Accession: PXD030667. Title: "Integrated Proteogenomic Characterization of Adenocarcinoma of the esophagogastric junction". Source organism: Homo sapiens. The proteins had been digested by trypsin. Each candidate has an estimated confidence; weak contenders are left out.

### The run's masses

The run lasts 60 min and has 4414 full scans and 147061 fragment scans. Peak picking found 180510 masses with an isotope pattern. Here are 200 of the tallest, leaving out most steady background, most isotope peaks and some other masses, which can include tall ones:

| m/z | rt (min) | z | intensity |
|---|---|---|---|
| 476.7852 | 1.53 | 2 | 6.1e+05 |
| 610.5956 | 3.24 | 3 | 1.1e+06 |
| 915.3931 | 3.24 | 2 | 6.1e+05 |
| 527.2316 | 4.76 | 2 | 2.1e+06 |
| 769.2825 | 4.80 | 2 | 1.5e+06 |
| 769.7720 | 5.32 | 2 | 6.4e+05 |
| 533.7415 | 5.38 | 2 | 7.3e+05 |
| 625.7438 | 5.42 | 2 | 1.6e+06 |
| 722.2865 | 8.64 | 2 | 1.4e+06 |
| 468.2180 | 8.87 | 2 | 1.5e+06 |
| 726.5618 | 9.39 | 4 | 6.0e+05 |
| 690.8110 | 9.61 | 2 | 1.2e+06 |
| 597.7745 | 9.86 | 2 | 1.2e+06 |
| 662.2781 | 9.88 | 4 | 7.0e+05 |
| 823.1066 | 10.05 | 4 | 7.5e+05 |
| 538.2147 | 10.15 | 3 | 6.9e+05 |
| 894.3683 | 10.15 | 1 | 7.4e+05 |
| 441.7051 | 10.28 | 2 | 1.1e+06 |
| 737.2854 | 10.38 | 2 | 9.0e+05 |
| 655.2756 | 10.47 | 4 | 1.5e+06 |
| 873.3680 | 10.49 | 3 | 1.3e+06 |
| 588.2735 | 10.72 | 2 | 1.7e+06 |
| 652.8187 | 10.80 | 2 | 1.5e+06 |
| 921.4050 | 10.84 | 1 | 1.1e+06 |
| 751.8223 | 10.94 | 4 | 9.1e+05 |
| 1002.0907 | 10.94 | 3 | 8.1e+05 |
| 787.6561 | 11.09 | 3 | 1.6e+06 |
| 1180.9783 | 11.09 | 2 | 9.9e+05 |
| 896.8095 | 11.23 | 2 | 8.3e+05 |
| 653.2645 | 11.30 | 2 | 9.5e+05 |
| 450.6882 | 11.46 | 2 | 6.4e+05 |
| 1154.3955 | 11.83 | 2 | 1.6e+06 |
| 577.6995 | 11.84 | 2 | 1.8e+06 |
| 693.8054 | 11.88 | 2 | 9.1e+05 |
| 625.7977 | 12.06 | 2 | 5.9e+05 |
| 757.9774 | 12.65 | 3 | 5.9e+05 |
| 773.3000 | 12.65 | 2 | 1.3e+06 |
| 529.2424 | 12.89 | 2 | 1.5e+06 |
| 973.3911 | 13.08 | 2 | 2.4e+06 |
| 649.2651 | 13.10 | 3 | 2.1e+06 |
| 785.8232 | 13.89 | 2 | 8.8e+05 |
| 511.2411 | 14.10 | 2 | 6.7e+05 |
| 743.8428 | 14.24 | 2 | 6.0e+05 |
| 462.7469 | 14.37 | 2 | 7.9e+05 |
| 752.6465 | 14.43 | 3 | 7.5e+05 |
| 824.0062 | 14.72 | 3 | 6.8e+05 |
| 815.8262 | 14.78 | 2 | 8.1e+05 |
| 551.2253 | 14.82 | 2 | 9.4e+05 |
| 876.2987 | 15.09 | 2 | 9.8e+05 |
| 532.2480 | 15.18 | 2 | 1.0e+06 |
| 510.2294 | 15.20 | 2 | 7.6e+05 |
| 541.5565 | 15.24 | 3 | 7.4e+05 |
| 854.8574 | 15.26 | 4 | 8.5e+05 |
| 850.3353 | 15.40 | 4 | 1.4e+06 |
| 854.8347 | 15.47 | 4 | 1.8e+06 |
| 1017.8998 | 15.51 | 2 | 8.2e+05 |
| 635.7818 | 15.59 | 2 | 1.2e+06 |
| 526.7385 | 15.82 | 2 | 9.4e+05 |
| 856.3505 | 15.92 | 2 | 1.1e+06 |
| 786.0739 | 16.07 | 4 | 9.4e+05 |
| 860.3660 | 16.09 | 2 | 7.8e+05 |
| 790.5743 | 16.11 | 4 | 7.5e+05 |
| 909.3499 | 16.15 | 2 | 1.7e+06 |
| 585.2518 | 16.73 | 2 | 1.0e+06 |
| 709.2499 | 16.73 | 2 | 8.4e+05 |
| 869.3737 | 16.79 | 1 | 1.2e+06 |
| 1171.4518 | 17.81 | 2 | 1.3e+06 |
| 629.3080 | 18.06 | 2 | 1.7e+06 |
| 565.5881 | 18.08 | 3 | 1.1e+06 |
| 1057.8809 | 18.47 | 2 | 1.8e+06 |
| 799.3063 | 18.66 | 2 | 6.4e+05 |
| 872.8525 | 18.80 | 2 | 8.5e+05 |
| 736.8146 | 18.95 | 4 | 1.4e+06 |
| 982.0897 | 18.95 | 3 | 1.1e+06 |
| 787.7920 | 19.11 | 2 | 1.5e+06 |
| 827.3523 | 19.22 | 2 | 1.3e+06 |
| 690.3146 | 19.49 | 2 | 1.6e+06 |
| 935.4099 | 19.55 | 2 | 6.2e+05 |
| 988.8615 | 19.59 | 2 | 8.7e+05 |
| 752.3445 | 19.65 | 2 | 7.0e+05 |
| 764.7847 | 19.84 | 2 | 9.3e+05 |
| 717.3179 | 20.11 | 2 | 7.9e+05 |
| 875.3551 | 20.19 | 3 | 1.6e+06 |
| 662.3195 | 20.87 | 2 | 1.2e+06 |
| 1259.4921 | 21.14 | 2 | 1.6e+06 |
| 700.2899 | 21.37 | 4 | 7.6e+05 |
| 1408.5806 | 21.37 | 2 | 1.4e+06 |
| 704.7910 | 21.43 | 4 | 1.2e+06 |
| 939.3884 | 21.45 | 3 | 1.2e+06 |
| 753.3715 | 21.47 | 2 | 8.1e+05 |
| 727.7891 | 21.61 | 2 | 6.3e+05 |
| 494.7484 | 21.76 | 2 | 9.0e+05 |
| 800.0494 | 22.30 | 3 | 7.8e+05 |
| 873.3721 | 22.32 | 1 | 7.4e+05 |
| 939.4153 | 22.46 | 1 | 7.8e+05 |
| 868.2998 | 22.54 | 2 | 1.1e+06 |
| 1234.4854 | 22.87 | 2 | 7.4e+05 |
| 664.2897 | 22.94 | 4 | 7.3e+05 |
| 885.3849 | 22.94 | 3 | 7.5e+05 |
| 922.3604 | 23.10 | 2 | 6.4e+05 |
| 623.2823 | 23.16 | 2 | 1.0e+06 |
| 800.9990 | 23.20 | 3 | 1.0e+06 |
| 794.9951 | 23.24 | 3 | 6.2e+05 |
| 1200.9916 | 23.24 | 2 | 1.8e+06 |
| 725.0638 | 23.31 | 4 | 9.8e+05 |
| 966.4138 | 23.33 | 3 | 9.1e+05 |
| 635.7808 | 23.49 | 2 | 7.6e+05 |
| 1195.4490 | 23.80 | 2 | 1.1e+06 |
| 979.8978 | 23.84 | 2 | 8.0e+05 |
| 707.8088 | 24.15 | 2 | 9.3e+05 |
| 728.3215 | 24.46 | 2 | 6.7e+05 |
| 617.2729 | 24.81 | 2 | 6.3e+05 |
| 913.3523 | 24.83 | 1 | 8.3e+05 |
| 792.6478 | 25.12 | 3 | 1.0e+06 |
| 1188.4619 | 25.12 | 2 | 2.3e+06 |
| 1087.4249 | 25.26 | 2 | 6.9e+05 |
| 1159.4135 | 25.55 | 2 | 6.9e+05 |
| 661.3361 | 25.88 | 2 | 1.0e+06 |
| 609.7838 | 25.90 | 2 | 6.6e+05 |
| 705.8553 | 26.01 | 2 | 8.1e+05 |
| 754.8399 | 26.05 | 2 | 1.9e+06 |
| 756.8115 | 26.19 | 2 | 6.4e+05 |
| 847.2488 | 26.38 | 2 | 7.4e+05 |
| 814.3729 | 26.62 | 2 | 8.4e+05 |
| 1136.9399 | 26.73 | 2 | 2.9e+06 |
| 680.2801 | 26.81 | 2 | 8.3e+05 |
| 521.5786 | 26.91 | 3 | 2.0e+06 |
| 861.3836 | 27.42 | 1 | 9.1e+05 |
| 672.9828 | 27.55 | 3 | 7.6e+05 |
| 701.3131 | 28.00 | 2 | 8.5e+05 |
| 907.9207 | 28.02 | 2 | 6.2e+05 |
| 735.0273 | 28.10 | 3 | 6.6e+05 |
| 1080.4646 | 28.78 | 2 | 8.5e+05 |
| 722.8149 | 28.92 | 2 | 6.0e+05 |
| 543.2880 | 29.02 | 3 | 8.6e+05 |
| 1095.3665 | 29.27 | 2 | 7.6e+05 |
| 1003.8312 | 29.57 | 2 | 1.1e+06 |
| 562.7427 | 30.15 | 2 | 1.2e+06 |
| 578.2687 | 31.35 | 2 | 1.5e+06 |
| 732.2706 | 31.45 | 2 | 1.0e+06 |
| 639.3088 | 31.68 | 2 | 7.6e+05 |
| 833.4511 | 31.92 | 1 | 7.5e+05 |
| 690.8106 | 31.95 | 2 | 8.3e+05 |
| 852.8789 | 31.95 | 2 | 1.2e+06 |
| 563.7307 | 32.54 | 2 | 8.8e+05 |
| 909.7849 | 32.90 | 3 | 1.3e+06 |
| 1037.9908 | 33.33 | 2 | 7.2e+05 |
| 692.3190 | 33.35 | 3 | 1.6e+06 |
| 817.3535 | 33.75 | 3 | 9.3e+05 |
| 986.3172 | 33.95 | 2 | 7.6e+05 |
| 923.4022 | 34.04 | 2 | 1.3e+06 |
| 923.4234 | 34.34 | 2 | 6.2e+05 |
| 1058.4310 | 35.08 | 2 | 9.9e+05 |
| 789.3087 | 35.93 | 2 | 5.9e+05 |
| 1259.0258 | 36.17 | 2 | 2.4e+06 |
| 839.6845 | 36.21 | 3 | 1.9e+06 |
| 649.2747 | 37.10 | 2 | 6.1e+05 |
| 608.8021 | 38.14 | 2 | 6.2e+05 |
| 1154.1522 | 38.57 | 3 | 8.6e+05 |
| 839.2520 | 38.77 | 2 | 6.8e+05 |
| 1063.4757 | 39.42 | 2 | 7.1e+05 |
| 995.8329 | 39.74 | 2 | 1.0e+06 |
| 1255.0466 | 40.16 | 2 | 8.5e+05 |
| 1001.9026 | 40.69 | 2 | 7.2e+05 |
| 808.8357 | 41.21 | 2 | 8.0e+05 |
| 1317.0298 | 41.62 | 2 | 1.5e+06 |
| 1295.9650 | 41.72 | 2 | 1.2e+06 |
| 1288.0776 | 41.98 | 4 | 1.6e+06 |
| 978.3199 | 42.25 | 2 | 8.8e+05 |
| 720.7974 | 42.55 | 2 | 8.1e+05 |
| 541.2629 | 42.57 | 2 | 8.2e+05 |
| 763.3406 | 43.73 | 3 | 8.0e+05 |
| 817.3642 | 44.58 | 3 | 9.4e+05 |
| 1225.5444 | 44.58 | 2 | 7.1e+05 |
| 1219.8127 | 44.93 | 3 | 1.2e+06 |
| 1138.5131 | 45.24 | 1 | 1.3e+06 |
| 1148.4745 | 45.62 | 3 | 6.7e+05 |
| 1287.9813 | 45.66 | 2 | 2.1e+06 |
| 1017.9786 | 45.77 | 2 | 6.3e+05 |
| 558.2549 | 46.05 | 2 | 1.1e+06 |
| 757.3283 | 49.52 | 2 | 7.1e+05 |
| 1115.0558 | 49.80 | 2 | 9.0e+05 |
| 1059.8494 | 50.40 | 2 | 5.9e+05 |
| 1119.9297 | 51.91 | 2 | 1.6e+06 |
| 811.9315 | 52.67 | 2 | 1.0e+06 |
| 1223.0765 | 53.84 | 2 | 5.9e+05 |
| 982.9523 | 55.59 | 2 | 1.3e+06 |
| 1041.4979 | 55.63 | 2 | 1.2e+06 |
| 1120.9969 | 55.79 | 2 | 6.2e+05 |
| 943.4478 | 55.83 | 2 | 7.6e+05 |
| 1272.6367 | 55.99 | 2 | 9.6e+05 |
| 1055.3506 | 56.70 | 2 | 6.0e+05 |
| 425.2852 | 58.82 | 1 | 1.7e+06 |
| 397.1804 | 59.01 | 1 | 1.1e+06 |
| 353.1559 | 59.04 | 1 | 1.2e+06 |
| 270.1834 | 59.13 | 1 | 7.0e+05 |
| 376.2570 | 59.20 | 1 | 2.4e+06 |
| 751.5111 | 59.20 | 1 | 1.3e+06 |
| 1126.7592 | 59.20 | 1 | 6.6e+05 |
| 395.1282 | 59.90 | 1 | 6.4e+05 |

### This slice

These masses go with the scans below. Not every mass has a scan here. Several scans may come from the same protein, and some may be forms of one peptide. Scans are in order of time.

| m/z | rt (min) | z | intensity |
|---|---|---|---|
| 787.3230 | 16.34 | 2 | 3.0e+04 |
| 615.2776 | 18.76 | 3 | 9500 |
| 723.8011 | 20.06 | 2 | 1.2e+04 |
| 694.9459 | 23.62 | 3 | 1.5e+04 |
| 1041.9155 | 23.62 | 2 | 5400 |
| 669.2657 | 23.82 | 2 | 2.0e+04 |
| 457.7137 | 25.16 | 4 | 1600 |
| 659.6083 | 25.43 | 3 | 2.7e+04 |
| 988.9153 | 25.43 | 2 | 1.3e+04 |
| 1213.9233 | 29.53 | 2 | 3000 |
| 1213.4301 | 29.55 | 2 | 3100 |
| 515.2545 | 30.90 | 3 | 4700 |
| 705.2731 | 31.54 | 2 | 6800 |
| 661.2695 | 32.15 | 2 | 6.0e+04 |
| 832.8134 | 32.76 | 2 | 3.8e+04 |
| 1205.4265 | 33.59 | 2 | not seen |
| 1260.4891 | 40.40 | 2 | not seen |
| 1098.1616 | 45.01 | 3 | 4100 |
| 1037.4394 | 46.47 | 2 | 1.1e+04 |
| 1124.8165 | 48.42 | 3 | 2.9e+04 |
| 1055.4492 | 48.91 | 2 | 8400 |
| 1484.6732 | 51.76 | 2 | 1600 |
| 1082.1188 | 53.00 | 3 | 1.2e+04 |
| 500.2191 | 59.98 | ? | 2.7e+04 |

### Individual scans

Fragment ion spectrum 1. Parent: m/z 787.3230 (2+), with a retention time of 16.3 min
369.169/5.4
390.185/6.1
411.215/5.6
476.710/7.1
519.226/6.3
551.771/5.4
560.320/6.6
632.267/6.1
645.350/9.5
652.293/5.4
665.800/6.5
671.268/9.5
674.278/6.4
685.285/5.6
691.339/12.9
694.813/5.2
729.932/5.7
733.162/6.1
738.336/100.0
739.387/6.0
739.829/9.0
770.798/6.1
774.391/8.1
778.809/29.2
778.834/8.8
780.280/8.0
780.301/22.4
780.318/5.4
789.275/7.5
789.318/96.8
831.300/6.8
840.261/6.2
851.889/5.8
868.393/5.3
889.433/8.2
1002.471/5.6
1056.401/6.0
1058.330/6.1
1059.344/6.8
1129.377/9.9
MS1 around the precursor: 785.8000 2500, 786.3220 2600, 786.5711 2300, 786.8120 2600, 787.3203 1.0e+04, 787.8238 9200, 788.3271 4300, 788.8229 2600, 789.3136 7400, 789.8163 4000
Peak labels:
mz,ion
645.35,y_6
774.39,y_7 +E
889.43,y_8 +D
1056.40,y_9 +S[Phospho]
1058.33,b_8
1129.38,b_9 +A
674.28,y_12-H3PO4^2
831.30,b_7-H3PO4
738.34,precursor-H3PO4^2
778.81,precursor-NH3^2
Top hit: KMEES[Phospho]DEEAVQAK
Reliability: 99%
Lower-ranked matches: -
Source protein: Lysine-specific demethylase 2A (KDM2A, Q9Y2K7)

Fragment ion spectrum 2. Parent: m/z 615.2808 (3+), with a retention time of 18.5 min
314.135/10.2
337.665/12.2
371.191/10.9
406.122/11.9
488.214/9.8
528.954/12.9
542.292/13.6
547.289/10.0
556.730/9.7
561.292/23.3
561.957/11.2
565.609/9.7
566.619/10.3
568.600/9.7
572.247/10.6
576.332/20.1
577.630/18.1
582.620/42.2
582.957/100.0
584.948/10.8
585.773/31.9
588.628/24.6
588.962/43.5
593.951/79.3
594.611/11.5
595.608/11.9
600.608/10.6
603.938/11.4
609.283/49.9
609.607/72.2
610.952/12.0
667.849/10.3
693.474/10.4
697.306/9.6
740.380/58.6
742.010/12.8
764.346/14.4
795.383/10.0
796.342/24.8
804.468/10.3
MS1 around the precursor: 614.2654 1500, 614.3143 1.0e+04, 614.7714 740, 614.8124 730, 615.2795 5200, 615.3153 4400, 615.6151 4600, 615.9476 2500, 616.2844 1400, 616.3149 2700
Peak labels:
mz,ion
740.38,y_6
585.77,y_10^2
337.67,b_5^2
488.21,b_8^2 +PGM[Oxidation]
795.38,y_14-H3PO4^2
576.33,b_5-H3PO4
582.62,precursor-H3PO4^3
593.95,precursor-CH4SO^3
609.28,precursor-H2O^3
609.61,precursor-NH3^3
Top hit: RPPRS[Phospho]PGM[Oxidation]EPPFSHR
Reliability: 90%
Lower-ranked matches: -
Source protein: Telomerase protein component 1 (TEP1, Q99973)

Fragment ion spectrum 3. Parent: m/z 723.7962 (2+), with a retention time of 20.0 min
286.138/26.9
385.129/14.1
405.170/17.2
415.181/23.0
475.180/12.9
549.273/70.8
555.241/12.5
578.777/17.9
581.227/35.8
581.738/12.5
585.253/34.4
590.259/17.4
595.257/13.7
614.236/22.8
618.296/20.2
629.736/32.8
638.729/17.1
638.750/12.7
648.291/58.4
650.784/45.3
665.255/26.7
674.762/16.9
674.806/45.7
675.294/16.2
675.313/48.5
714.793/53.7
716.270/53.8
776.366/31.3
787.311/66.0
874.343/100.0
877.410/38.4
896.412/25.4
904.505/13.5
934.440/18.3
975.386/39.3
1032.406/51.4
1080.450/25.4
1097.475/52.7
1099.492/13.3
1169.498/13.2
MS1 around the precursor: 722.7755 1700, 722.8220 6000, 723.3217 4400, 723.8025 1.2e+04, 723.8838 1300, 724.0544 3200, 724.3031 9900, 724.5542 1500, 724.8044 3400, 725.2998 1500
Peak labels:
mz,ion
549.27,y_5
716.27,y_6 +S[Phospho]
787.31,y_7 +A
874.34,y_8 +S
975.39,y_9 +T
1032.41,y_10 +G
581.23,y_11^2 +E
638.75,y_12^2 +D
286.14,b_3 +VAD
415.18,b_4 +E
618.30,y_6-H3PO4
776.37,y_8-H3PO4
877.41,y_9-H3PO4
934.44,y_10-H3PO4
629.74,y_12-H2O^2
665.26,y_13-H2O^2
555.24,b_6-H2O
674.81,precursor-H3PO4^2
714.79,precursor-H2O^2
675.31,precursor-H3PO4^2 M+1
Top hit: VADEGTSAS[Phospho]PGGYR
Reliability: 99%
Lower-ranked matches: -
Source protein: Rab effector MyRIP (MYRIP, Q8NFW9)

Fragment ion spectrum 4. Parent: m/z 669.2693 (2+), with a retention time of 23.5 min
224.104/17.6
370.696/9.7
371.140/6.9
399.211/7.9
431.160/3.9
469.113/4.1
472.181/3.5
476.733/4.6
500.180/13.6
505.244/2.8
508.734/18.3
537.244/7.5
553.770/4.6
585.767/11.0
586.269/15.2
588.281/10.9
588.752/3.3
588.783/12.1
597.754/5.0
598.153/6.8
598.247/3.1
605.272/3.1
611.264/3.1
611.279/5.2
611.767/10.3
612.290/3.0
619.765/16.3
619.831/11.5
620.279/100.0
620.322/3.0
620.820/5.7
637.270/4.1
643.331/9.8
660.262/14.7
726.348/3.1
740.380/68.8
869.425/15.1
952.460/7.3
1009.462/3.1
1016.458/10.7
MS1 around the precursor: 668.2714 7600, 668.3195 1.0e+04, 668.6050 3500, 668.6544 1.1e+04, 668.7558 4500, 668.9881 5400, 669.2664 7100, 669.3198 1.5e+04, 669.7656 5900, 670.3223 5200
Peak labels:
mz,ion
399.21,y_3 +SHR
643.33,y_5 +PF
740.38,y_6 +P
370.70,y_6^2
869.43,y_7 +E
1016.46,y_8 +M[Oxidation]
508.73,y_8^2
537.24,y_9^2 +G
585.77,y_10^2 +P
469.11,b_4
598.15,b_5 +E
952.46,y_8-CH4SO
476.73,y_8-CH4SO^2
505.24,y_9-CH4SO^2
553.77,y_10-CH4SO^2
224.10,b_3-H3PO4
371.14,b_4-H3PO4
500.18,b_5-H3PO4
620.28,precursor-H3PO4^2
637.27,precursor-CH4SO^2
660.26,precursor-H2O^2
431.16,internal-PGM[Oxidation]E
586.27,y_10^2 M+1
Top hit: S[Phospho]PGM[Oxidation]EPPFSHR
Reliability: 99%
Lower-ranked matches: -
Source protein: Telomerase protein component 1 (TEP1, Q99973)

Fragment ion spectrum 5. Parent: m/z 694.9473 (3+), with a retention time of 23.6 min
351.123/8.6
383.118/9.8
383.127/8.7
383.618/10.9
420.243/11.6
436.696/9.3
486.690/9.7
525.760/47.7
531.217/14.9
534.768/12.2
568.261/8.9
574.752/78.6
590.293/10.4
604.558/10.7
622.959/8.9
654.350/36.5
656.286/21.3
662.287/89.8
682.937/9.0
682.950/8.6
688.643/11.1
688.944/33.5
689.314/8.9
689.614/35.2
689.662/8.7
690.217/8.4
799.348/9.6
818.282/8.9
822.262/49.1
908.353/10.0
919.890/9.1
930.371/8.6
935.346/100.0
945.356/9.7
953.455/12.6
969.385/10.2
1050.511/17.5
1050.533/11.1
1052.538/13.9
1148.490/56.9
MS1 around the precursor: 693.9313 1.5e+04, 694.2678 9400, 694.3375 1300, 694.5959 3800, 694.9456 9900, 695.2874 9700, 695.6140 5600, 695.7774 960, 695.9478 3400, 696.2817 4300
Peak labels:
mz,ion
420.24,y_4
654.35,y_6 +PH
1148.49,y_10
574.75,y_10^2
383.13,b_6^2
822.26,b_7 +G
935.35,b_8 +L
953.46,y_9-H3PO4
1050.51,y_10-H3PO4
525.76,y_10-H3PO4^2
799.35,y_15-H3PO4^2
690.22,b_5-H2O
919.89,b_17-H3PO4^2
662.29,precursor-H3PO4^3
688.94,precursor-H2O^3
Top hit: HSYC[Carbamidomethyl]C[Carbamidomethyl]GGLPTES[Phospho]PHSSVK
Reliability: 85%
Lower-ranked matches: -
Source protein: Adhesion G protein-coupled receptor L2 (ADGRL2, O95490)

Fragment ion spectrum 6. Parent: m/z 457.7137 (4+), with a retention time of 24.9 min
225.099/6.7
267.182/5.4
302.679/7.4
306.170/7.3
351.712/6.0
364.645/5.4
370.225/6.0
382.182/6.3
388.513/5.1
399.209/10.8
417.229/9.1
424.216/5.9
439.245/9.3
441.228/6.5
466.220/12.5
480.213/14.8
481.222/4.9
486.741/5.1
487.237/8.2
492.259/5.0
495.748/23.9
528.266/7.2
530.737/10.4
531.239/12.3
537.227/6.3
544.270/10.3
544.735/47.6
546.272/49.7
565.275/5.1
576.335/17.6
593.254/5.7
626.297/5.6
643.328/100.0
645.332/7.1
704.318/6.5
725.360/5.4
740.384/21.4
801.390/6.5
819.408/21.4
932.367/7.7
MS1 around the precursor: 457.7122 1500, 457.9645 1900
Against scan 4, this peptide measures about 490.30 Da heavier. Recurring here: scan 4's y_3, y_5 and y_6.
Peak labels:
mz,ion
399.21,y_3 +SHR
546.27,y_4 +F
643.33,y_5 +P
740.38,y_6 +P
480.21,b_8^2
544.74,b_9^2 +E
593.25,b_10^2 +P
382.18,y_3-NH3
528.27,y_4-H2O
626.30,y_5-NH3
576.34,b_5-H3PO4
495.75,b_9-H3PO4^2
544.27,b_10-H3PO4^2
225.10,internal-SH
Top hit: RPPRS[Phospho]PGMEPPFSHR
Reliability: 90%
Lower-ranked matches: -
Source protein: Telomerase protein component 1 (TEP1, Q99973)

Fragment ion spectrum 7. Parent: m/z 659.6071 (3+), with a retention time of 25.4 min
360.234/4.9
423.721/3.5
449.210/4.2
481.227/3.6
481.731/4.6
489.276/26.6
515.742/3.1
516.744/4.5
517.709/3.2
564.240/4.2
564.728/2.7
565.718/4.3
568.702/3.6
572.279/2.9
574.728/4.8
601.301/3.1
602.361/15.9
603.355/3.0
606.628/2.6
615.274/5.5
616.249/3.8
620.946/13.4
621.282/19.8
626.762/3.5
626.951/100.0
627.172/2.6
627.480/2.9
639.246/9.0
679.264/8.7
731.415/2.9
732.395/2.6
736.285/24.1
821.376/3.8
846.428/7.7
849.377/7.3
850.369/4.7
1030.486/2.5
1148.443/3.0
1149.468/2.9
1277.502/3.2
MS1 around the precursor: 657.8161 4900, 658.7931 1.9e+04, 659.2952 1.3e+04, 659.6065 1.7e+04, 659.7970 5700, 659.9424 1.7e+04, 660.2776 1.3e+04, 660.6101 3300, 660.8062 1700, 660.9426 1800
Peak labels:
mz,ion
360.23,y_3 +GKR
489.28,y_4 +E
602.36,y_5 +I
731.42,y_6 +E
846.43,y_7 +D
423.72,y_7^2
481.23,y_8^2 +D
564.73,y_9^2 +S[Phospho]
621.28,y_10^2 +I
449.21,b_3 +RYE
564.24,b_4 +D
679.26,b_5 +D
736.29,b_6 +G
849.38,b_7 +I
1030.49,y_9-H3PO4
515.74,y_9-H3PO4^2
572.28,y_10-H3PO4^2
1148.44,b_10-H3PO4
574.73,b_10-H3PO4^2
1277.50,b_11-H3PO4
639.25,b_11-H3PO4^2
821.38,a_7
626.95,precursor-H3PO4^3
Top hit: RYEDDGIS[Phospho]DDEIEGKR
Reliability: 99%
Lower-ranked matches: -
Source protein: Lysine-specific demethylase 2A (KDM2A, Q9Y2K7)

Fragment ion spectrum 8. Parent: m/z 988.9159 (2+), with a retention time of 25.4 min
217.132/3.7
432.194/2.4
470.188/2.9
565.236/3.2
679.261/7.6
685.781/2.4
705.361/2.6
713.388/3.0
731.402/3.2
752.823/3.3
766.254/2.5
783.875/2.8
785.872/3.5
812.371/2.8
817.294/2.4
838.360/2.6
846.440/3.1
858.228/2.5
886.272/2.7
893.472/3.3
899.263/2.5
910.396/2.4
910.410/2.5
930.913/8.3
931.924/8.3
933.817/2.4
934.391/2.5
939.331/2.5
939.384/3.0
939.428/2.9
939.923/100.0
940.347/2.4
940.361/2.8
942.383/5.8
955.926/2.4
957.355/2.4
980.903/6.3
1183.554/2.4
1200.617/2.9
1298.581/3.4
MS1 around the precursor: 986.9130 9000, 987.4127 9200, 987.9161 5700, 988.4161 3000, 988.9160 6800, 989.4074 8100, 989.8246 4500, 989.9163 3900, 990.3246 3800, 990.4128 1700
Same neutral mass as scan 7, in a different charge state and at about the same time. Shared peaks include that scan's b_5, y_6 and y_7.
Peak labels:
mz,ion
731.40,y_6
846.44,y_7 +D
1298.58,y_11
679.26,b_5
713.39,y_6-H2O
432.19,b_3-NH3
939.92,precursor-H3PO4^2
Top hit: RYEDDGIS[Phospho]DDEIEGKR
Reliability: 60%
Lower-ranked matches: -
Source protein: Lysine-specific demethylase 2A (KDM2A, Q9Y2K7), if the peptide is right

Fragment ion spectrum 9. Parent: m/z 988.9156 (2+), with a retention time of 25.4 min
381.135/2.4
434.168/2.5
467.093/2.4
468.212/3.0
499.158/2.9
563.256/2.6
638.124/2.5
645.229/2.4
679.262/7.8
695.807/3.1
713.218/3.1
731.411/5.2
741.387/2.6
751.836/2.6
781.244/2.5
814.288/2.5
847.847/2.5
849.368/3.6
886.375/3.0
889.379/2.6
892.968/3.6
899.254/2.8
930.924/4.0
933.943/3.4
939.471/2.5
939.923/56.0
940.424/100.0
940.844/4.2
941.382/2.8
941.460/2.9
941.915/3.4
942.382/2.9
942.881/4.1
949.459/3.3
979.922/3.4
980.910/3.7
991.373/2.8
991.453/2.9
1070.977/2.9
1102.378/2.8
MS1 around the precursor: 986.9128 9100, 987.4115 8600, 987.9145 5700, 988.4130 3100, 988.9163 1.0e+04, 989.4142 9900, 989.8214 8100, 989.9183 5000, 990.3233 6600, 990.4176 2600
Same neutral mass as scan 7, in a different charge state and at about the same time. Recurring here: that scan's b_5, b_7 and y_6.
Peak labels:
mz,ion
731.41,y_6
679.26,b_5
849.37,b_7 +GI
939.92,precursor-H3PO4^2
979.92,precursor-H2O^2
940.42,precursor-H3PO4^2 M+1
Top hit: RYEDDGIS[Phospho]DDEIEGKR
Reliability: 60%
Lower-ranked matches: -
Source protein: Lysine-specific demethylase 2A (KDM2A, Q9Y2K7), if the peptide is right

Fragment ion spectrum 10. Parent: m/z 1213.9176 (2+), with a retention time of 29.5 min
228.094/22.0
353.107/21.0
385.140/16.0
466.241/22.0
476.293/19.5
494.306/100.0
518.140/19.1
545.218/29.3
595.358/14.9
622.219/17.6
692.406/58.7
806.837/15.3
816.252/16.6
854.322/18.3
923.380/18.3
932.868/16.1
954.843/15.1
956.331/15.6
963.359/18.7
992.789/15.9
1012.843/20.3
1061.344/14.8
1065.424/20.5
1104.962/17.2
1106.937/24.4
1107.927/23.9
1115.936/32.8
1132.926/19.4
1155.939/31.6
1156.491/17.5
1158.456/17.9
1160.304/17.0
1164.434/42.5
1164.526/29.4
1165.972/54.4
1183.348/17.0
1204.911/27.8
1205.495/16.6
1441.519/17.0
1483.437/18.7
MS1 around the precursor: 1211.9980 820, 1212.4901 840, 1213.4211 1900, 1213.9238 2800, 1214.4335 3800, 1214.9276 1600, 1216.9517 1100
Peak labels:
mz,ion
494.31,y_4
595.36,y_5 +T
692.41,y_6 +P
1065.42,y_19^2
854.32,y_15-H2O^2
923.38,y_17-H3PO4^2
963.36,y_17-H2O^2
385.14,b_4-H3PO4
1164.43,precursor-H3PO4^2
1204.91,precursor-NH3^2
Top hit: ES[Phospho]DASMDSDASM[Oxidation]DS[Phospho]EPTPHLK via the M+1 peak
Reliability: 30%
Lower-ranked matches: ESDASMDS[Phospho]DASM[Oxidation]DS[Phospho]EPTPHLK via the M+1 peak (15%); ES[Phospho]DASMDSDAS[Phospho]M[Oxidation]DSEPTPHLK via the M+1 peak (10%); ES[Phospho]DASMDS[Phospho]DASM[Oxidation]DSEPTPHLK via the M+1 peak (10%)
The fragments leave the site open.
Source protein: Telomerase protein component 1 (TEP1, Q99973), if the peptide is right

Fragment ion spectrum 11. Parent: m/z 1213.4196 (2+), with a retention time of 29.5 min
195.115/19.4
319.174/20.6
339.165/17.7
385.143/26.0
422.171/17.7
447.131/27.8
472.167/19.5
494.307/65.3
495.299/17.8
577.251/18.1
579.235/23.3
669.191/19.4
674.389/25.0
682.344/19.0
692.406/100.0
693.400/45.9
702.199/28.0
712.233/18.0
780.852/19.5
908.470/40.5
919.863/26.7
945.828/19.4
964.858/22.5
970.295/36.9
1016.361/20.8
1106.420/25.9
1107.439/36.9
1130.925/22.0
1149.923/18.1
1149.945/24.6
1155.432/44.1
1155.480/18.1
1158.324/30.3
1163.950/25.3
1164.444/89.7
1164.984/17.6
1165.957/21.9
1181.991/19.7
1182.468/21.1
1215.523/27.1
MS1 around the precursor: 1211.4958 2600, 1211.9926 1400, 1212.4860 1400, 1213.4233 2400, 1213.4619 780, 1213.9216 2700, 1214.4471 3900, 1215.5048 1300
Peak labels:
mz,ion
494.31,y_4
692.41,y_6 +PT
908.47,y_8 +SE
674.39,y_6-H2O
919.86,y_16-H3PO4^2
472.17,b_5-H2O
1158.32,b_11-H3PO4
1164.44,precursor-H3PO4^2
Top hit: ESDASMDS[Phospho]DAS[Phospho]M[Oxidation]DSEPTPHLK
Reliability: 20%
Lower-ranked matches: ES[Phospho]DASMDSDAS[Phospho]M[Oxidation]DSEPTPHLK (15%); ES[Phospho]DASMDS[Phospho]DASM[Oxidation]DSEPTPHLK (15%); ESDAS[Phospho]MDSDAS[Phospho]M[Oxidation]DSEPTPHLK (10%)
The fragments leave the site open.
Source protein: Telomerase protein component 1 (TEP1, Q99973), if the peptide is right

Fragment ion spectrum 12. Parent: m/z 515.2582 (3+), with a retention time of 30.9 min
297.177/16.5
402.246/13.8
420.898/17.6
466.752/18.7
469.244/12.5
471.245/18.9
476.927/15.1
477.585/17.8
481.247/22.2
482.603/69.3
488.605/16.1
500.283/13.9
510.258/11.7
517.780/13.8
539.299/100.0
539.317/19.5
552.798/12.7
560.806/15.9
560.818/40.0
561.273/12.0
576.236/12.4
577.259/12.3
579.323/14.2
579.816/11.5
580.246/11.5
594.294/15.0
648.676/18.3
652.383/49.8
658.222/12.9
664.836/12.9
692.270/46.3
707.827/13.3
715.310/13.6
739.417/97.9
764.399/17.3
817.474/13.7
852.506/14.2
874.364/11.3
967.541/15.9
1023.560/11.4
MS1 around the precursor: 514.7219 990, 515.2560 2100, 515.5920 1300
Peak labels:
mz,ion
402.25,y_3 +LNR
539.30,y_4 +H
652.38,y_5 +L
739.42,y_6 +S
852.51,y_7 +L
1023.56,y_9 +GN
560.82,y_10^2 +P
692.27,b_7
594.29,b_7-H3PO4
874.36,b_9-H2O
579.32,b_12-H3PO4^2
482.60,precursor-H3PO4^3
Top hit: KGS[Phospho]APGNLSLHLNR
Reliability: 99%
Lower-ranked matches: -
Source protein: Telomerase protein component 1 (TEP1, Q99973)

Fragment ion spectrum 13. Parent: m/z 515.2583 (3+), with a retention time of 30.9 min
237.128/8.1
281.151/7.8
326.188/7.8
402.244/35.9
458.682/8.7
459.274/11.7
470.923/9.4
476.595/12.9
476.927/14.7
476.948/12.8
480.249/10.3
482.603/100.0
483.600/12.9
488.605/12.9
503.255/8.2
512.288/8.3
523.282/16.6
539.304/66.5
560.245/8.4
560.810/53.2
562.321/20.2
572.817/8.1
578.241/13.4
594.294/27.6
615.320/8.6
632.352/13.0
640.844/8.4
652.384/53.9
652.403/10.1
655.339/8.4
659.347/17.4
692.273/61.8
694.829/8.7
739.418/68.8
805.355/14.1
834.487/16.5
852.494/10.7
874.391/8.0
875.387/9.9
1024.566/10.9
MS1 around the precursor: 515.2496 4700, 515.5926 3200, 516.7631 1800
Same precursor as scan 12 and at about the same time. Shared peaks include scan 12's b_7, y_3, y_4, y_5, y_6, y_7 and y_10^2.
Peak labels:
mz,ion
402.24,y_3 +LNR
539.30,y_4 +H
652.38,y_5 +L
739.42,y_6 +S
852.49,y_7 +L
512.29,y_9^2 +GN
560.81,y_10^2 +P
692.27,b_7
805.36,b_8 +L
834.49,y_7-H2O
659.35,y_13-H3PO4^2
480.25,b_6-H3PO4
594.29,b_7-H3PO4
482.60,precursor-H3PO4^3
Top hit: KGS[Phospho]APGNLSLHLNR
Reliability: 99%
Lower-ranked matches: -
Source protein: Telomerase protein component 1 (TEP1, Q99973)

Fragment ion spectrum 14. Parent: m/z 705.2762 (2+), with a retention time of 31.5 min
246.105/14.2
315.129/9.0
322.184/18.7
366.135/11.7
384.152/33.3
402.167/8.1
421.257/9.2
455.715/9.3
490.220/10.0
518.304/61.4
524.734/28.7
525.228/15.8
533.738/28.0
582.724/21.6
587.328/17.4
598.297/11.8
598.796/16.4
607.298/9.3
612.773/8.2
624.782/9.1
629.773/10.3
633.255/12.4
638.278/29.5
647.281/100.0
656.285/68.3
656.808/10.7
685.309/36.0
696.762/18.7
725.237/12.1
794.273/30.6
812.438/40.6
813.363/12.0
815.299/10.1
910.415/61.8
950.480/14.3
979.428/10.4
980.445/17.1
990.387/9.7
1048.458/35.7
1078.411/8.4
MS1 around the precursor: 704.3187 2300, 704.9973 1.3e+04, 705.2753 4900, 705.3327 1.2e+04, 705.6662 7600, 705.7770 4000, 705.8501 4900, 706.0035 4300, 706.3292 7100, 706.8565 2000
Peak labels:
mz,ion
322.18,y_2 +FR
421.26,y_3 +V
518.30,y_4 +P
685.31,y_5 +S[Phospho]
813.36,y_6 +Q
910.42,y_7 +P
455.72,y_7^2
582.72,y_9^2 +SS[Phospho]
633.26,y_10^2 +T
246.11,b_3 +SGT
725.24,b_7
587.33,y_5-H3PO4
812.44,y_7-H3PO4
979.43,y_8-H3PO4
490.22,y_8-H3PO4^2
533.74,y_9-H3PO4^2
612.77,y_11-H3PO4^2
315.13,b_4-H2O
402.17,b_5-H3PO4
794.27,b_8-H3PO4
990.39,b_10-H3PO4
656.29,precursor-H3PO4^2
696.76,precursor-NH3^2
Top hit: SGTSS[Phospho]PQS[Phospho]PVFR
Reliability: 99%
Lower-ranked matches: -
Source protein: Actin filament-associated protein 1 (AFAP1, Q8N556)

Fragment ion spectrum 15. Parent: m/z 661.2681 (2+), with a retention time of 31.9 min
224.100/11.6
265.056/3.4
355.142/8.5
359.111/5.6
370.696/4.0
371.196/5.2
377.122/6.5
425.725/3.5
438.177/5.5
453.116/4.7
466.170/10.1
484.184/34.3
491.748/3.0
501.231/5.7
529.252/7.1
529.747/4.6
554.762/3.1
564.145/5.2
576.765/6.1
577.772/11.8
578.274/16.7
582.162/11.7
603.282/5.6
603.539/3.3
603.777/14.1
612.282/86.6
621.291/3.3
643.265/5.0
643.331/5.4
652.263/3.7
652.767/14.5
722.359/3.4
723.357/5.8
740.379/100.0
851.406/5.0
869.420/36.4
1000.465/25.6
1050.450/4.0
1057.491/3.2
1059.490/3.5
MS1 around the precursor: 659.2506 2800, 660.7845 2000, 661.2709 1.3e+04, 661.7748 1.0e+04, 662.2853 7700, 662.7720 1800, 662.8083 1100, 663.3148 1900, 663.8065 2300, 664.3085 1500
Against scan 4, this peptide measures about 16.00 Da lighter. Shared peaks include scan 4's y_5, y_6, y_6^2 and y_7. Shifted by that mass, divided by the ion's charge: that scan's b_4 to 453.12, b_5 to 582.16, y_8 to 1000.47, y_9^2 to 529.25, y_10^2 to 577.77.
Peak labels:
mz,ion
643.33,y_5
740.38,y_6 +P
370.70,y_6^2
869.42,y_7 +E
1000.47,y_8 +M
1057.49,y_9 +G
529.25,y_9^2
577.77,y_10^2 +P
265.06,b_2 +S[Phospho]P
453.12,b_4 +GM
582.16,b_5 +E
722.36,y_6-H2O
723.36,y_6-NH3
851.41,y_7-H2O
224.10,b_3-H3PO4
355.14,b_4-H3PO4
484.18,b_5-H3PO4
564.15,b_5-H2O
612.28,precursor-H3PO4^2
652.26,precursor-H2O^2
652.77,precursor-NH3^2
578.27,y_10^2 M+1
Top hit: S[Phospho]PGMEPPFSHR
Reliability: 99%
Lower-ranked matches: -
Source protein: Telomerase protein component 1 (TEP1, Q99973)

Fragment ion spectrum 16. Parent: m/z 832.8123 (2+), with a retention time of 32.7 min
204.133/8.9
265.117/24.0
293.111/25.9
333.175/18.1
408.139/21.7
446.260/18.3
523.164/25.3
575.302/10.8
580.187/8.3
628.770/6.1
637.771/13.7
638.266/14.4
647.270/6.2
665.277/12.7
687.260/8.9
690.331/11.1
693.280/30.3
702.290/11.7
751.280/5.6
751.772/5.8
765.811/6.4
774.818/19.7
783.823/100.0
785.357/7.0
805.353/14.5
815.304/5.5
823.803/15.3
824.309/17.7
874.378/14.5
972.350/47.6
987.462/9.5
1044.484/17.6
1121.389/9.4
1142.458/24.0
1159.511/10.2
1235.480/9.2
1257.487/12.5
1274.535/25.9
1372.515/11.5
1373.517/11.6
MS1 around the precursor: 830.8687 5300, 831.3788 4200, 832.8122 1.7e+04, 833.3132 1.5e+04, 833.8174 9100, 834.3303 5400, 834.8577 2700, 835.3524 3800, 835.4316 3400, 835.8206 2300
Peak labels:
mz,ion
204.13,y_2 +GK
333.18,y_3 +E
446.26,y_4 +I
575.30,y_5 +E
690.33,y_6 +D
805.35,y_7 +D
972.35,y_8 +S[Phospho]
1142.46,y_10 +GI
1257.49,y_11 +D
1372.52,y_12 +D
751.28,y_13^2 +E
293.11,b_2 +YE
408.14,b_3 +D
523.16,b_4 +D
580.19,b_5 +G
693.28,b_6 +I
874.38,y_8-H3PO4
987.46,y_9-H3PO4
1044.48,y_10-H3PO4
1159.51,y_11-H3PO4
1274.54,y_12-H3PO4
637.77,y_12-H3PO4^2
702.29,y_13-H3PO4^2
1121.39,b_10-H3PO4
265.12,a_2
665.28,a_6
783.82,precursor-H3PO4^2
823.80,precursor-H2O^2
824.31,precursor-NH3^2
1373.52,y_12 M+1
Top hit: YEDDGIS[Phospho]DDEIEGK
Reliability: 99%
Lower-ranked matches: -
Source protein: Lysine-specific demethylase 2A (KDM2A, Q9Y2K7)

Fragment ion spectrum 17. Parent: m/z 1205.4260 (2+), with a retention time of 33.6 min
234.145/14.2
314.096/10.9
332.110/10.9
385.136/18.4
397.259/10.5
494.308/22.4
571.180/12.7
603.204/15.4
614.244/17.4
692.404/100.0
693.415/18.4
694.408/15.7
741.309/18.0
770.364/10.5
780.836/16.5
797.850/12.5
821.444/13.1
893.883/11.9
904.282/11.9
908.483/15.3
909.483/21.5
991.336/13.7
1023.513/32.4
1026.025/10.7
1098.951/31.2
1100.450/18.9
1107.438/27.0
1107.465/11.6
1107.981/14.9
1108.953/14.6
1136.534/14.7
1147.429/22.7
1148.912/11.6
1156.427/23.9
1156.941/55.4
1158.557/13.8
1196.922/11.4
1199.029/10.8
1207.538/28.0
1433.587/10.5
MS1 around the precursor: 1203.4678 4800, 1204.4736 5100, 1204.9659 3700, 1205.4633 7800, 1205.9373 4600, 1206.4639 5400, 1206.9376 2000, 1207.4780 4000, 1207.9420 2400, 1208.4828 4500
Peak labels:
mz,ion
397.26,y_3 +HLK
494.31,y_4 +P
692.40,y_6 +PT
821.44,y_7 +E
908.48,y_8 +S
1023.51,y_9 +D
332.11,b_3 +ESD
1136.53,y_10-H2O
314.10,b_3-H2O
385.14,b_4-H2O
603.20,b_6-H2O
991.34,b_10-H3PO4
1156.43,precursor-H3PO4^2
1196.92,precursor-NH3^2
Top hit: ESDASMDS[Phospho]DAS[Phospho]MDSEPTPHLK
Reliability: 40%
Lower-ranked matches: ESDAS[Phospho]MDSDAS[Phospho]MDSEPTPHLK (25%); ESDAS[Phospho]MDS[Phospho]DASMDSEPTPHLK (20%)
The fragments leave the site open.
Source protein: Telomerase protein component 1 (TEP1, Q99973)

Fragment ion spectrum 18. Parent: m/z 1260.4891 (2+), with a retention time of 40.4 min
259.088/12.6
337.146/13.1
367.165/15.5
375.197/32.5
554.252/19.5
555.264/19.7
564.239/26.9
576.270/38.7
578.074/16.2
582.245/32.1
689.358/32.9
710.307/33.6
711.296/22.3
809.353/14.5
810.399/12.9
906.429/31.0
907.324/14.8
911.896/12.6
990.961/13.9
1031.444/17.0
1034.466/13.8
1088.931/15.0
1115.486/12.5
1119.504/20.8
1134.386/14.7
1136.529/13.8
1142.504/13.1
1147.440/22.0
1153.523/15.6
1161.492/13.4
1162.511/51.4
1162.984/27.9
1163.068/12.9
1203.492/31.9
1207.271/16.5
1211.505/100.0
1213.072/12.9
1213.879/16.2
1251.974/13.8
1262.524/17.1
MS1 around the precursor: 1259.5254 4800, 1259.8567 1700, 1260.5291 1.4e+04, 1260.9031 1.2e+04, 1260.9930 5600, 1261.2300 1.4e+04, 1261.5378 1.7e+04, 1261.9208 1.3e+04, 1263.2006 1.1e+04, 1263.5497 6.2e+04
Peak labels:
mz,ion
375.20,y_3 +EAR
576.27,y_5 +SN
689.36,y_6 +I
1034.47,y_9 +ETD
1088.93,y_18^2
582.25,b_5
710.31,b_6 +Q
564.24,b_5-H2O
907.32,b_15-H2O^2
554.25,a_5
1211.51,precursor-H3PO4^2
1251.97,precursor-NH3^2
Top hit: DLDTHQVS[Phospho]DDLS[Phospho]ETDISNEAR
Reliability: 85%
Lower-ranked matches: -
Source protein: Rab effector MyRIP (MYRIP, Q8NFW9)

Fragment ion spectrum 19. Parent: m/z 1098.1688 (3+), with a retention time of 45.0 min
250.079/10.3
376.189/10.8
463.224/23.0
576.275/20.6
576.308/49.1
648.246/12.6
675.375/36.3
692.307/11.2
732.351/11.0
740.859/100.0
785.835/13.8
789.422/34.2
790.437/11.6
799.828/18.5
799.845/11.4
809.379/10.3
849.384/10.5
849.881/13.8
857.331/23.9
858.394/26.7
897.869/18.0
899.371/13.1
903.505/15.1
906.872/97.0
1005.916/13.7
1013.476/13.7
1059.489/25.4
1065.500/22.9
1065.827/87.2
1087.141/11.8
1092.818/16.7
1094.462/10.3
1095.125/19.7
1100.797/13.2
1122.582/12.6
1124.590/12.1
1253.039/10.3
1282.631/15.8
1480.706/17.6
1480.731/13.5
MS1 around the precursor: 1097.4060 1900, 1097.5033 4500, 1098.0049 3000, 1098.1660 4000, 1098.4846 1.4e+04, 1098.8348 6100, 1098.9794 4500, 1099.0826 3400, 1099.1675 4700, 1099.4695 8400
Peak labels:
mz,ion
376.19,y_3 +NSR
463.22,y_4 +S
576.31,y_5 +L
675.38,y_6 +V
789.42,y_7 +N
1122.58,y_10 +GYL
1282.63,y_11 +C[Carbamidomethyl]
1480.73,y_13 +PT
740.86,y_13^2
799.83,b_14^2
857.33,b_15^2 +D
906.87,b_16^2 +V
1005.92,b_18^2 +PT
732.35,y_13-NH3^2
897.87,b_16-H2O^2
1065.50,precursor-H3PO4^3
692.31,internal-PTC[Carbamidomethyl]GYL
Top hit: KKPS[Phospho]TDEQTSSAEEDVPTC[Carbamidomethyl]GYLNVLSNSR
Reliability: 25%
Lower-ranked matches: KKPSTDEQTS[Phospho]SAEEDVPTC[Carbamidomethyl]GYLNVLSNSR (20%); KKPSTDEQTSS[Phospho]AEEDVPTC[Carbamidomethyl]GYLNVLSNSR (20%); KKPST[Phospho]DEQTSSAEEDVPTC[Carbamidomethyl]GYLNVLSNSR (10%)
The fragments leave the site open.
Source protein: Actin filament-associated protein 1 (AFAP1, Q8N556), if the peptide is right

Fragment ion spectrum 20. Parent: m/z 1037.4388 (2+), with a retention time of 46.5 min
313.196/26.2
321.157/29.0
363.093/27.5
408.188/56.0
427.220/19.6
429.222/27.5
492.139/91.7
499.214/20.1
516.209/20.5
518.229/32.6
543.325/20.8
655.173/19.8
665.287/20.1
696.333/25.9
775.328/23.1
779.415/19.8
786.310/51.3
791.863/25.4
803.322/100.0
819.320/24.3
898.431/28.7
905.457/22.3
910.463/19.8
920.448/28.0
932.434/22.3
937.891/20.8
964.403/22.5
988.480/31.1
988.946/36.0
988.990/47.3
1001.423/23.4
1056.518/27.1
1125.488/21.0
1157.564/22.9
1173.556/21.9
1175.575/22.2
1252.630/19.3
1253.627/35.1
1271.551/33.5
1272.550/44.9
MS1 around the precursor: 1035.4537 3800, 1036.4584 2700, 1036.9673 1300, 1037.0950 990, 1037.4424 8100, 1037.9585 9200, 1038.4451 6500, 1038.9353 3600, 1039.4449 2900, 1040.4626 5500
Peak labels:
mz,ion
1271.55,y_11
791.86,y_14^2 +PLT
363.09,b_3 +SC[Carbamidomethyl]D
492.14,b_4 +E
803.32,b_7 +PLT
964.40,b_17^2
1173.56,y_11-H3PO4
775.33,a_7
429.22,internal-PPPH
1272.55,y_11 M+1
Top hit: SC[Carbamidomethyl]DEPLTPPPHS[Phospho]PTSMLQ
Reliability: 45%
Lower-ranked matches: -
Source protein: Lysine-specific demethylase 2A (KDM2A, Q9Y2K7), if the peptide is right

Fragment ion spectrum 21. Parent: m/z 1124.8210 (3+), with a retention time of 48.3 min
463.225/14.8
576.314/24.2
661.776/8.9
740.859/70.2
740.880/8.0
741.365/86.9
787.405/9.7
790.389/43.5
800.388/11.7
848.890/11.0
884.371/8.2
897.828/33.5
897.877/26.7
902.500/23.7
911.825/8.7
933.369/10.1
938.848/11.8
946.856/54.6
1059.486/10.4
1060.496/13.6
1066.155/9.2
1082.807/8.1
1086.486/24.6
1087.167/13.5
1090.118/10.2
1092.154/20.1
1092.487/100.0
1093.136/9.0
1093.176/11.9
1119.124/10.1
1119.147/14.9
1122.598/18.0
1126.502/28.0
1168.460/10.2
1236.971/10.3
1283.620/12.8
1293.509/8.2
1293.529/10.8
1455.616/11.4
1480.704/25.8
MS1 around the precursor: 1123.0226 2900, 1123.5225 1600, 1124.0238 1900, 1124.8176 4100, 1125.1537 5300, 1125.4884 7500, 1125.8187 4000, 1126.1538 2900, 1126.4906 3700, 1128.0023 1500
Peak labels:
mz,ion
463.23,y_4
576.31,y_5 +L
902.50,y_8 +LNV
1122.60,y_10 +GY
1480.70,y_13 +PTC[Carbamidomethyl]
740.86,y_13^2
790.39,y_14^2 +V
946.86,b_16^2
1455.62,b_25^2
661.78,b_12-H3PO4^2
897.88,b_16-H3PO4^2
1092.15,precursor-H3PO4^3
1119.15,precursor-NH3^3
741.37,y_13^2 M+1
Top hit: KKPS[Phospho]TDEQTSS[Phospho]AEEDVPTC[Carbamidomethyl]GYLNVLSNSR
Reliability: 15%
Lower-ranked matches: KKPS[Phospho]TDEQTS[Phospho]SAEEDVPTC[Carbamidomethyl]GYLNVLSNSR (15%); KKPSTDEQTS[Phospho]S[Phospho]AEEDVPTC[Carbamidomethyl]GYLNVLSNSR (15%); KKPS[Phospho]TDEQT[Phospho]SSAEEDVPTC[Carbamidomethyl]GYLNVLSNSR (5%)
The fragments leave the site open.
Source protein: Actin filament-associated protein 1 (AFAP1, Q8N556), if the peptide is right

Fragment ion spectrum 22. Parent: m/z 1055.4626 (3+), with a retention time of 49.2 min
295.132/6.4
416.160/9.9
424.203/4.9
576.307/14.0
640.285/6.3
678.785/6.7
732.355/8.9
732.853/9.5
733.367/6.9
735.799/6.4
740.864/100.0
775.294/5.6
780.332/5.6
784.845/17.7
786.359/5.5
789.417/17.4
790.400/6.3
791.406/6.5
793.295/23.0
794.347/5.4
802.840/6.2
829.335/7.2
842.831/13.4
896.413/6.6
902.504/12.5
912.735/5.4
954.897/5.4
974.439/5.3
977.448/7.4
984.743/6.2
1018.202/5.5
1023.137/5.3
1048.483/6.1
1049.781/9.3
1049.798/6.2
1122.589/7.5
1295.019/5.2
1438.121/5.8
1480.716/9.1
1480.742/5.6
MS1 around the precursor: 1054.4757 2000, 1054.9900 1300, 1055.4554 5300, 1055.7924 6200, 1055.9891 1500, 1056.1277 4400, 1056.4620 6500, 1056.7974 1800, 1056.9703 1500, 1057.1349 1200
Peak labels:
mz,ion
576.31,y_5
789.42,y_7 +NV
902.50,y_8 +L
1122.59,y_10 +GY
1480.72,y_13 +PTC[Carbamidomethyl]
740.86,y_13^2
790.40,y_14^2 +V
786.36,b_7
974.44,b_9 +TS
793.30,b_14^2
842.83,b_15^2 +V
1295.02,b_23^2
732.36,y_13-NH3^2
640.29,b_6-H2O
1049.78,precursor-NH3^3
416.16,internal-PTC[Carbamidomethyl]G
732.85,y_13-NH3^2 M+1
Top hit: KPSTDEQTSS[Phospho]AEEDVPTC[Carbamidomethyl]GYLNVLSNSR
Reliability: 75%
Lower-ranked matches: KPSTDEQTS[Phospho]SAEEDVPTC[Carbamidomethyl]GYLNVLSNSR (10%)
The fragments leave the site open.
Source protein: Actin filament-associated protein 1 (AFAP1, Q8N556)

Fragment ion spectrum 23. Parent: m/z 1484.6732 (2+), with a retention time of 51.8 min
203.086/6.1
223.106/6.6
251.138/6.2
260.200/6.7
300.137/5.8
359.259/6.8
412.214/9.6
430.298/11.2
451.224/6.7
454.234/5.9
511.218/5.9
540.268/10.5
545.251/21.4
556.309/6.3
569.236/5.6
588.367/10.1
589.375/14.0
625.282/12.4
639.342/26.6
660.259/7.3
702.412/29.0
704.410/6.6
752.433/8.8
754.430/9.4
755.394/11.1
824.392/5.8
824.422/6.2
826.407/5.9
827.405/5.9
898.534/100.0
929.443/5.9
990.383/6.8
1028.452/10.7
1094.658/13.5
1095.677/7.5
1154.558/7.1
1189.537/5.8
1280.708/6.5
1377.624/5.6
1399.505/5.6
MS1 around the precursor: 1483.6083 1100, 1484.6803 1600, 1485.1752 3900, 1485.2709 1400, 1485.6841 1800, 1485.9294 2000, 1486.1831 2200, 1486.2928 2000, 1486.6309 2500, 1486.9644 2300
Peak labels:
mz,ion
260.20,y_2 +LK
359.26,y_3 +V
430.30,y_4 +A
588.37,y_6 +SA
702.41,y_7 +N
898.53,y_9 +PV
1094.66,y_11 +PV
1280.71,y_13 +EG
1377.62,y_26^2
545.25,b_5
755.39,b_7 +PI
929.44,b_9 +SS
625.28,b_6-NH3
824.42,b_8-H2O
412.21,internal-NSPI
660.26,internal-PISSC[Carbamidomethyl]D
Top hit: TLENSPISSC[Carbamidomethyl]DTS[Phospho]DTEGPVPVNSAAVLK
Reliability: 35%
Lower-ranked matches: TLENSPIS[Phospho]SC[Carbamidomethyl]DTSDTEGPVPVNSAAVLK (15%); TLENSPISSC[Carbamidomethyl]DTSDT[Phospho]EGPVPVNSAAVLK (15%); TLENSPISS[Phospho]C[Carbamidomethyl]DTSDTEGPVPVNSAAVLK (10%)
The fragments leave the site open.
Source protein: Actin filament-associated protein 1 (AFAP1, Q8N556), if the peptide is right

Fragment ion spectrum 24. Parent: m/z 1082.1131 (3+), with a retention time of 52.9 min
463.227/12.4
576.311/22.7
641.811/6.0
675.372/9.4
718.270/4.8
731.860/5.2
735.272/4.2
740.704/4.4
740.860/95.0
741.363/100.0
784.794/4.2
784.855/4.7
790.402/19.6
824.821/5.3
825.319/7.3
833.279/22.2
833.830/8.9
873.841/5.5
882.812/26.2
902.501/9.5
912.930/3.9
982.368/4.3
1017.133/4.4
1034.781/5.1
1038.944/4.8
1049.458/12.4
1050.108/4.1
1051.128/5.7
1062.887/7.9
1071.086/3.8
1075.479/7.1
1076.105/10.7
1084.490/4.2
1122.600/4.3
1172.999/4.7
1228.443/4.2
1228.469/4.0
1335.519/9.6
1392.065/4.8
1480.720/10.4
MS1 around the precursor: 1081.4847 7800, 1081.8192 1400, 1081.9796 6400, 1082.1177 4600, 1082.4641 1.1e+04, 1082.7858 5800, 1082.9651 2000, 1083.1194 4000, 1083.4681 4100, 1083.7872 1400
Peak labels:
mz,ion
463.23,y_4
576.31,y_5 +L
675.37,y_6 +V
902.50,y_8 +LN
1122.60,y_10 +GY
641.81,y_11^2 +C[Carbamidomethyl]
1480.72,y_13 +PT
740.86,y_13^2
790.40,y_14^2 +V
833.28,b_14^2
882.81,b_15^2 +V
1228.47,b_21^2
731.86,y_13-H2O^2
833.83,b_15-H3PO4^2
1049.46,precursor-H3PO4^3
1076.11,precursor-H2O^3
741.36,y_13^2 M+1
Top hit: KPS[Phospho]TDEQTSS[Phospho]AEEDVPTC[Carbamidomethyl]GYLNVLSNSR
Reliability: 15%
Lower-ranked matches: KPS[Phospho]TDEQTS[Phospho]SAEEDVPTC[Carbamidomethyl]GYLNVLSNSR (15%); KPSTDEQTS[Phospho]S[Phospho]AEEDVPTC[Carbamidomethyl]GYLNVLSNSR (10%); KPS[Phospho]TDEQT[Phospho]SSAEEDVPTC[Carbamidomethyl]GYLNVLSNSR (5%)
The fragments leave the site open.
Source protein: Actin filament-associated protein 1 (AFAP1, Q8N556), if the peptide is right

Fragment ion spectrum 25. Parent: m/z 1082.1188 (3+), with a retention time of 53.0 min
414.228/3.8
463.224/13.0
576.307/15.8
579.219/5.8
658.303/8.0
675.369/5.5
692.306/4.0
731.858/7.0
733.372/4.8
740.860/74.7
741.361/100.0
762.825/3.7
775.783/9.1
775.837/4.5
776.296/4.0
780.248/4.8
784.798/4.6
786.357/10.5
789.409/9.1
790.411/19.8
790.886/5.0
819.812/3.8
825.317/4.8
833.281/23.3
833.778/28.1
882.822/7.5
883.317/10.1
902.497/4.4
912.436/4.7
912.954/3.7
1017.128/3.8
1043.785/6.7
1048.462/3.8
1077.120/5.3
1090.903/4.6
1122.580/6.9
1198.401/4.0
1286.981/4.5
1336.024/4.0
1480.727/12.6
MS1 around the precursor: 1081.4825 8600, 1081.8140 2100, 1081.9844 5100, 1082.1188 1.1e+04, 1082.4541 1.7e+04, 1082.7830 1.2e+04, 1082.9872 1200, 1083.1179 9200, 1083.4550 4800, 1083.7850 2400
Peak labels:
mz,ion
463.22,y_4
576.31,y_5 +L
675.37,y_6 +V
789.41,y_7 +N
902.50,y_8 +L
1122.58,y_10 +GY
1480.73,y_13 +PTC[Carbamidomethyl]
740.86,y_13^2
790.41,y_14^2 +V
912.44,y_16^2 +ED
414.23,b_4
658.30,b_6 +DE
786.36,b_7 +Q
775.78,b_13^2
833.28,b_14^2 +D
882.82,b_15^2 +V
731.86,y_13-H2O^2
579.22,internal-PTC[Carbamidomethyl]GY
692.31,internal-PTC[Carbamidomethyl]GYL
741.36,y_13^2 M+1
833.78,b_14^2 M+1
883.32,b_15^2 M+1
Top hit: KPSTDEQTS[Phospho]S[Phospho]AEEDVPTC[Carbamidomethyl]GYLNVLSNSR
Reliability: 45%
Lower-ranked matches: KPSTDEQT[Phospho]SS[Phospho]AEEDVPTC[Carbamidomethyl]GYLNVLSNSR (25%); KPSTDEQT[Phospho]S[Phospho]SAEEDVPTC[Carbamidomethyl]GYLNVLSNSR (20%)
The fragments leave the site open.
Source protein: Actin filament-associated protein 1 (AFAP1, Q8N556)

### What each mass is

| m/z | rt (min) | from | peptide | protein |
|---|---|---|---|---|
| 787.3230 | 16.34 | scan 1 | KMEES[Phospho]DEEAVQAK | KDM2A |
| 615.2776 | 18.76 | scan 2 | RPPRS[Phospho]PGM[Oxidation]EPPFSHR | TEP1 |
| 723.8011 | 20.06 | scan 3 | VADEGTSAS[Phospho]PGGYR | MYRIP |
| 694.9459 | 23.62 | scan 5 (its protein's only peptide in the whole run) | HSYC[Carbamidomethyl]C[Carbamidomethyl]GGLPTES[Phospho]PHSSVK | ADGRL2 (rests on one peptide) |
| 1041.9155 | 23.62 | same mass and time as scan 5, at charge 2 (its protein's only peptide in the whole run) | HSYC[Carbamidomethyl]C[Carbamidomethyl]GGLPTES[Phospho]PHSSVK | ADGRL2 (rests on one peptide) |
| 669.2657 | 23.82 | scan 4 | S[Phospho]PGM[Oxidation]EPPFSHR | TEP1 |
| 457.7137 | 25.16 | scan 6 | RPPRS[Phospho]PGMEPPFSHR | TEP1 |
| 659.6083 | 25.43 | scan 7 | RYEDDGIS[Phospho]DDEIEGKR | KDM2A |
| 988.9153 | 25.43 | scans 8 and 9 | RYEDDGIS[Phospho]DDEIEGKR (uncertain) | KDM2A, if the peptide is right |
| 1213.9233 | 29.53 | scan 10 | ES[Phospho]DASMDSDASM[Oxidation]DS[Phospho]EPTPHLK via the M+1 peak (only a guess) | TEP1, if the peptide is right |
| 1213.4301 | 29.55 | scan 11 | ESDASMDS[Phospho]DAS[Phospho]M[Oxidation]DSEPTPHLK (only a guess) | TEP1, if the peptide is right |
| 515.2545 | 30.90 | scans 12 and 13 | KGS[Phospho]APGNLSLHLNR | TEP1 |
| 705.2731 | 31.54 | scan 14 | SGTSS[Phospho]PQS[Phospho]PVFR | AFAP1 |
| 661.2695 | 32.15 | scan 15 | S[Phospho]PGMEPPFSHR | TEP1 |
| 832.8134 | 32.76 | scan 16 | YEDDGIS[Phospho]DDEIEGK | KDM2A |
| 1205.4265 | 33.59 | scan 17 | ESDASMDS[Phospho]DAS[Phospho]MDSEPTPHLK (site uncertain) | TEP1 |
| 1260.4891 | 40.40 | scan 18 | DLDTHQVS[Phospho]DDLS[Phospho]ETDISNEAR | MYRIP |
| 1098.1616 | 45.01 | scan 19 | KKPS[Phospho]TDEQTSSAEEDVPTC[Carbamidomethyl]GYLNVLSNSR (only a guess) | AFAP1, if the peptide is right |
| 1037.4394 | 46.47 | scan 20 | SC[Carbamidomethyl]DEPLTPPPHS[Phospho]PTSMLQ (only a guess) | KDM2A, if the peptide is right |
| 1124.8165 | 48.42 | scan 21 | KKPS[Phospho]TDEQTSS[Phospho]AEEDVPTC[Carbamidomethyl]GYLNVLSNSR (only a guess) | AFAP1, if the peptide is right |
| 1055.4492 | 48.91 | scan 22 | KPSTDEQTSS[Phospho]AEEDVPTC[Carbamidomethyl]GYLNVLSNSR (site uncertain) | AFAP1 |
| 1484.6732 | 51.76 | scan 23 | TLENSPISSC[Carbamidomethyl]DTS[Phospho]DTEGPVPVNSAAVLK (only a guess) | AFAP1, if the peptide is right |
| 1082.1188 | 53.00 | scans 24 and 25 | KPSTDEQTS[Phospho]S[Phospho]AEEDVPTC[Carbamidomethyl]GYLNVLSNSR (site uncertain) | AFAP1 |
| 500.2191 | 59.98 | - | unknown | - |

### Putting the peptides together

- Scans 1, 7 and 16: 3 peptides of Lysine-specific demethylase 2A (KDM2A, Q9Y2K7). These scans cover residues 21-36 and 688-700 of its 1162 residues. Scans 8, 9 and 20 may belong here too.
- Scans 2, 4, 6, 12, 13, 15 and 17: 4 peptides of Telomerase protein component 1 (TEP1, Q99973). These scans cover residues 393-407, 2351-2364 and 2526-2546 of its 2627 residues. Scans 10 and 11 may belong here too.
- Scans 3 and 18: 2 peptides of Rab effector MyRIP (MYRIP, Q8NFW9). These scans cover residues 272-285 and 550-570 of its 859 residues.
- Scans 14, 22 and 25: 2 peptides of Actin filament-associated protein 1 (AFAP1, Q8N556). These scans cover residues 334-361 and 661-672 of its 730 residues. Scans 19, 21, 23 and 24 may belong here too.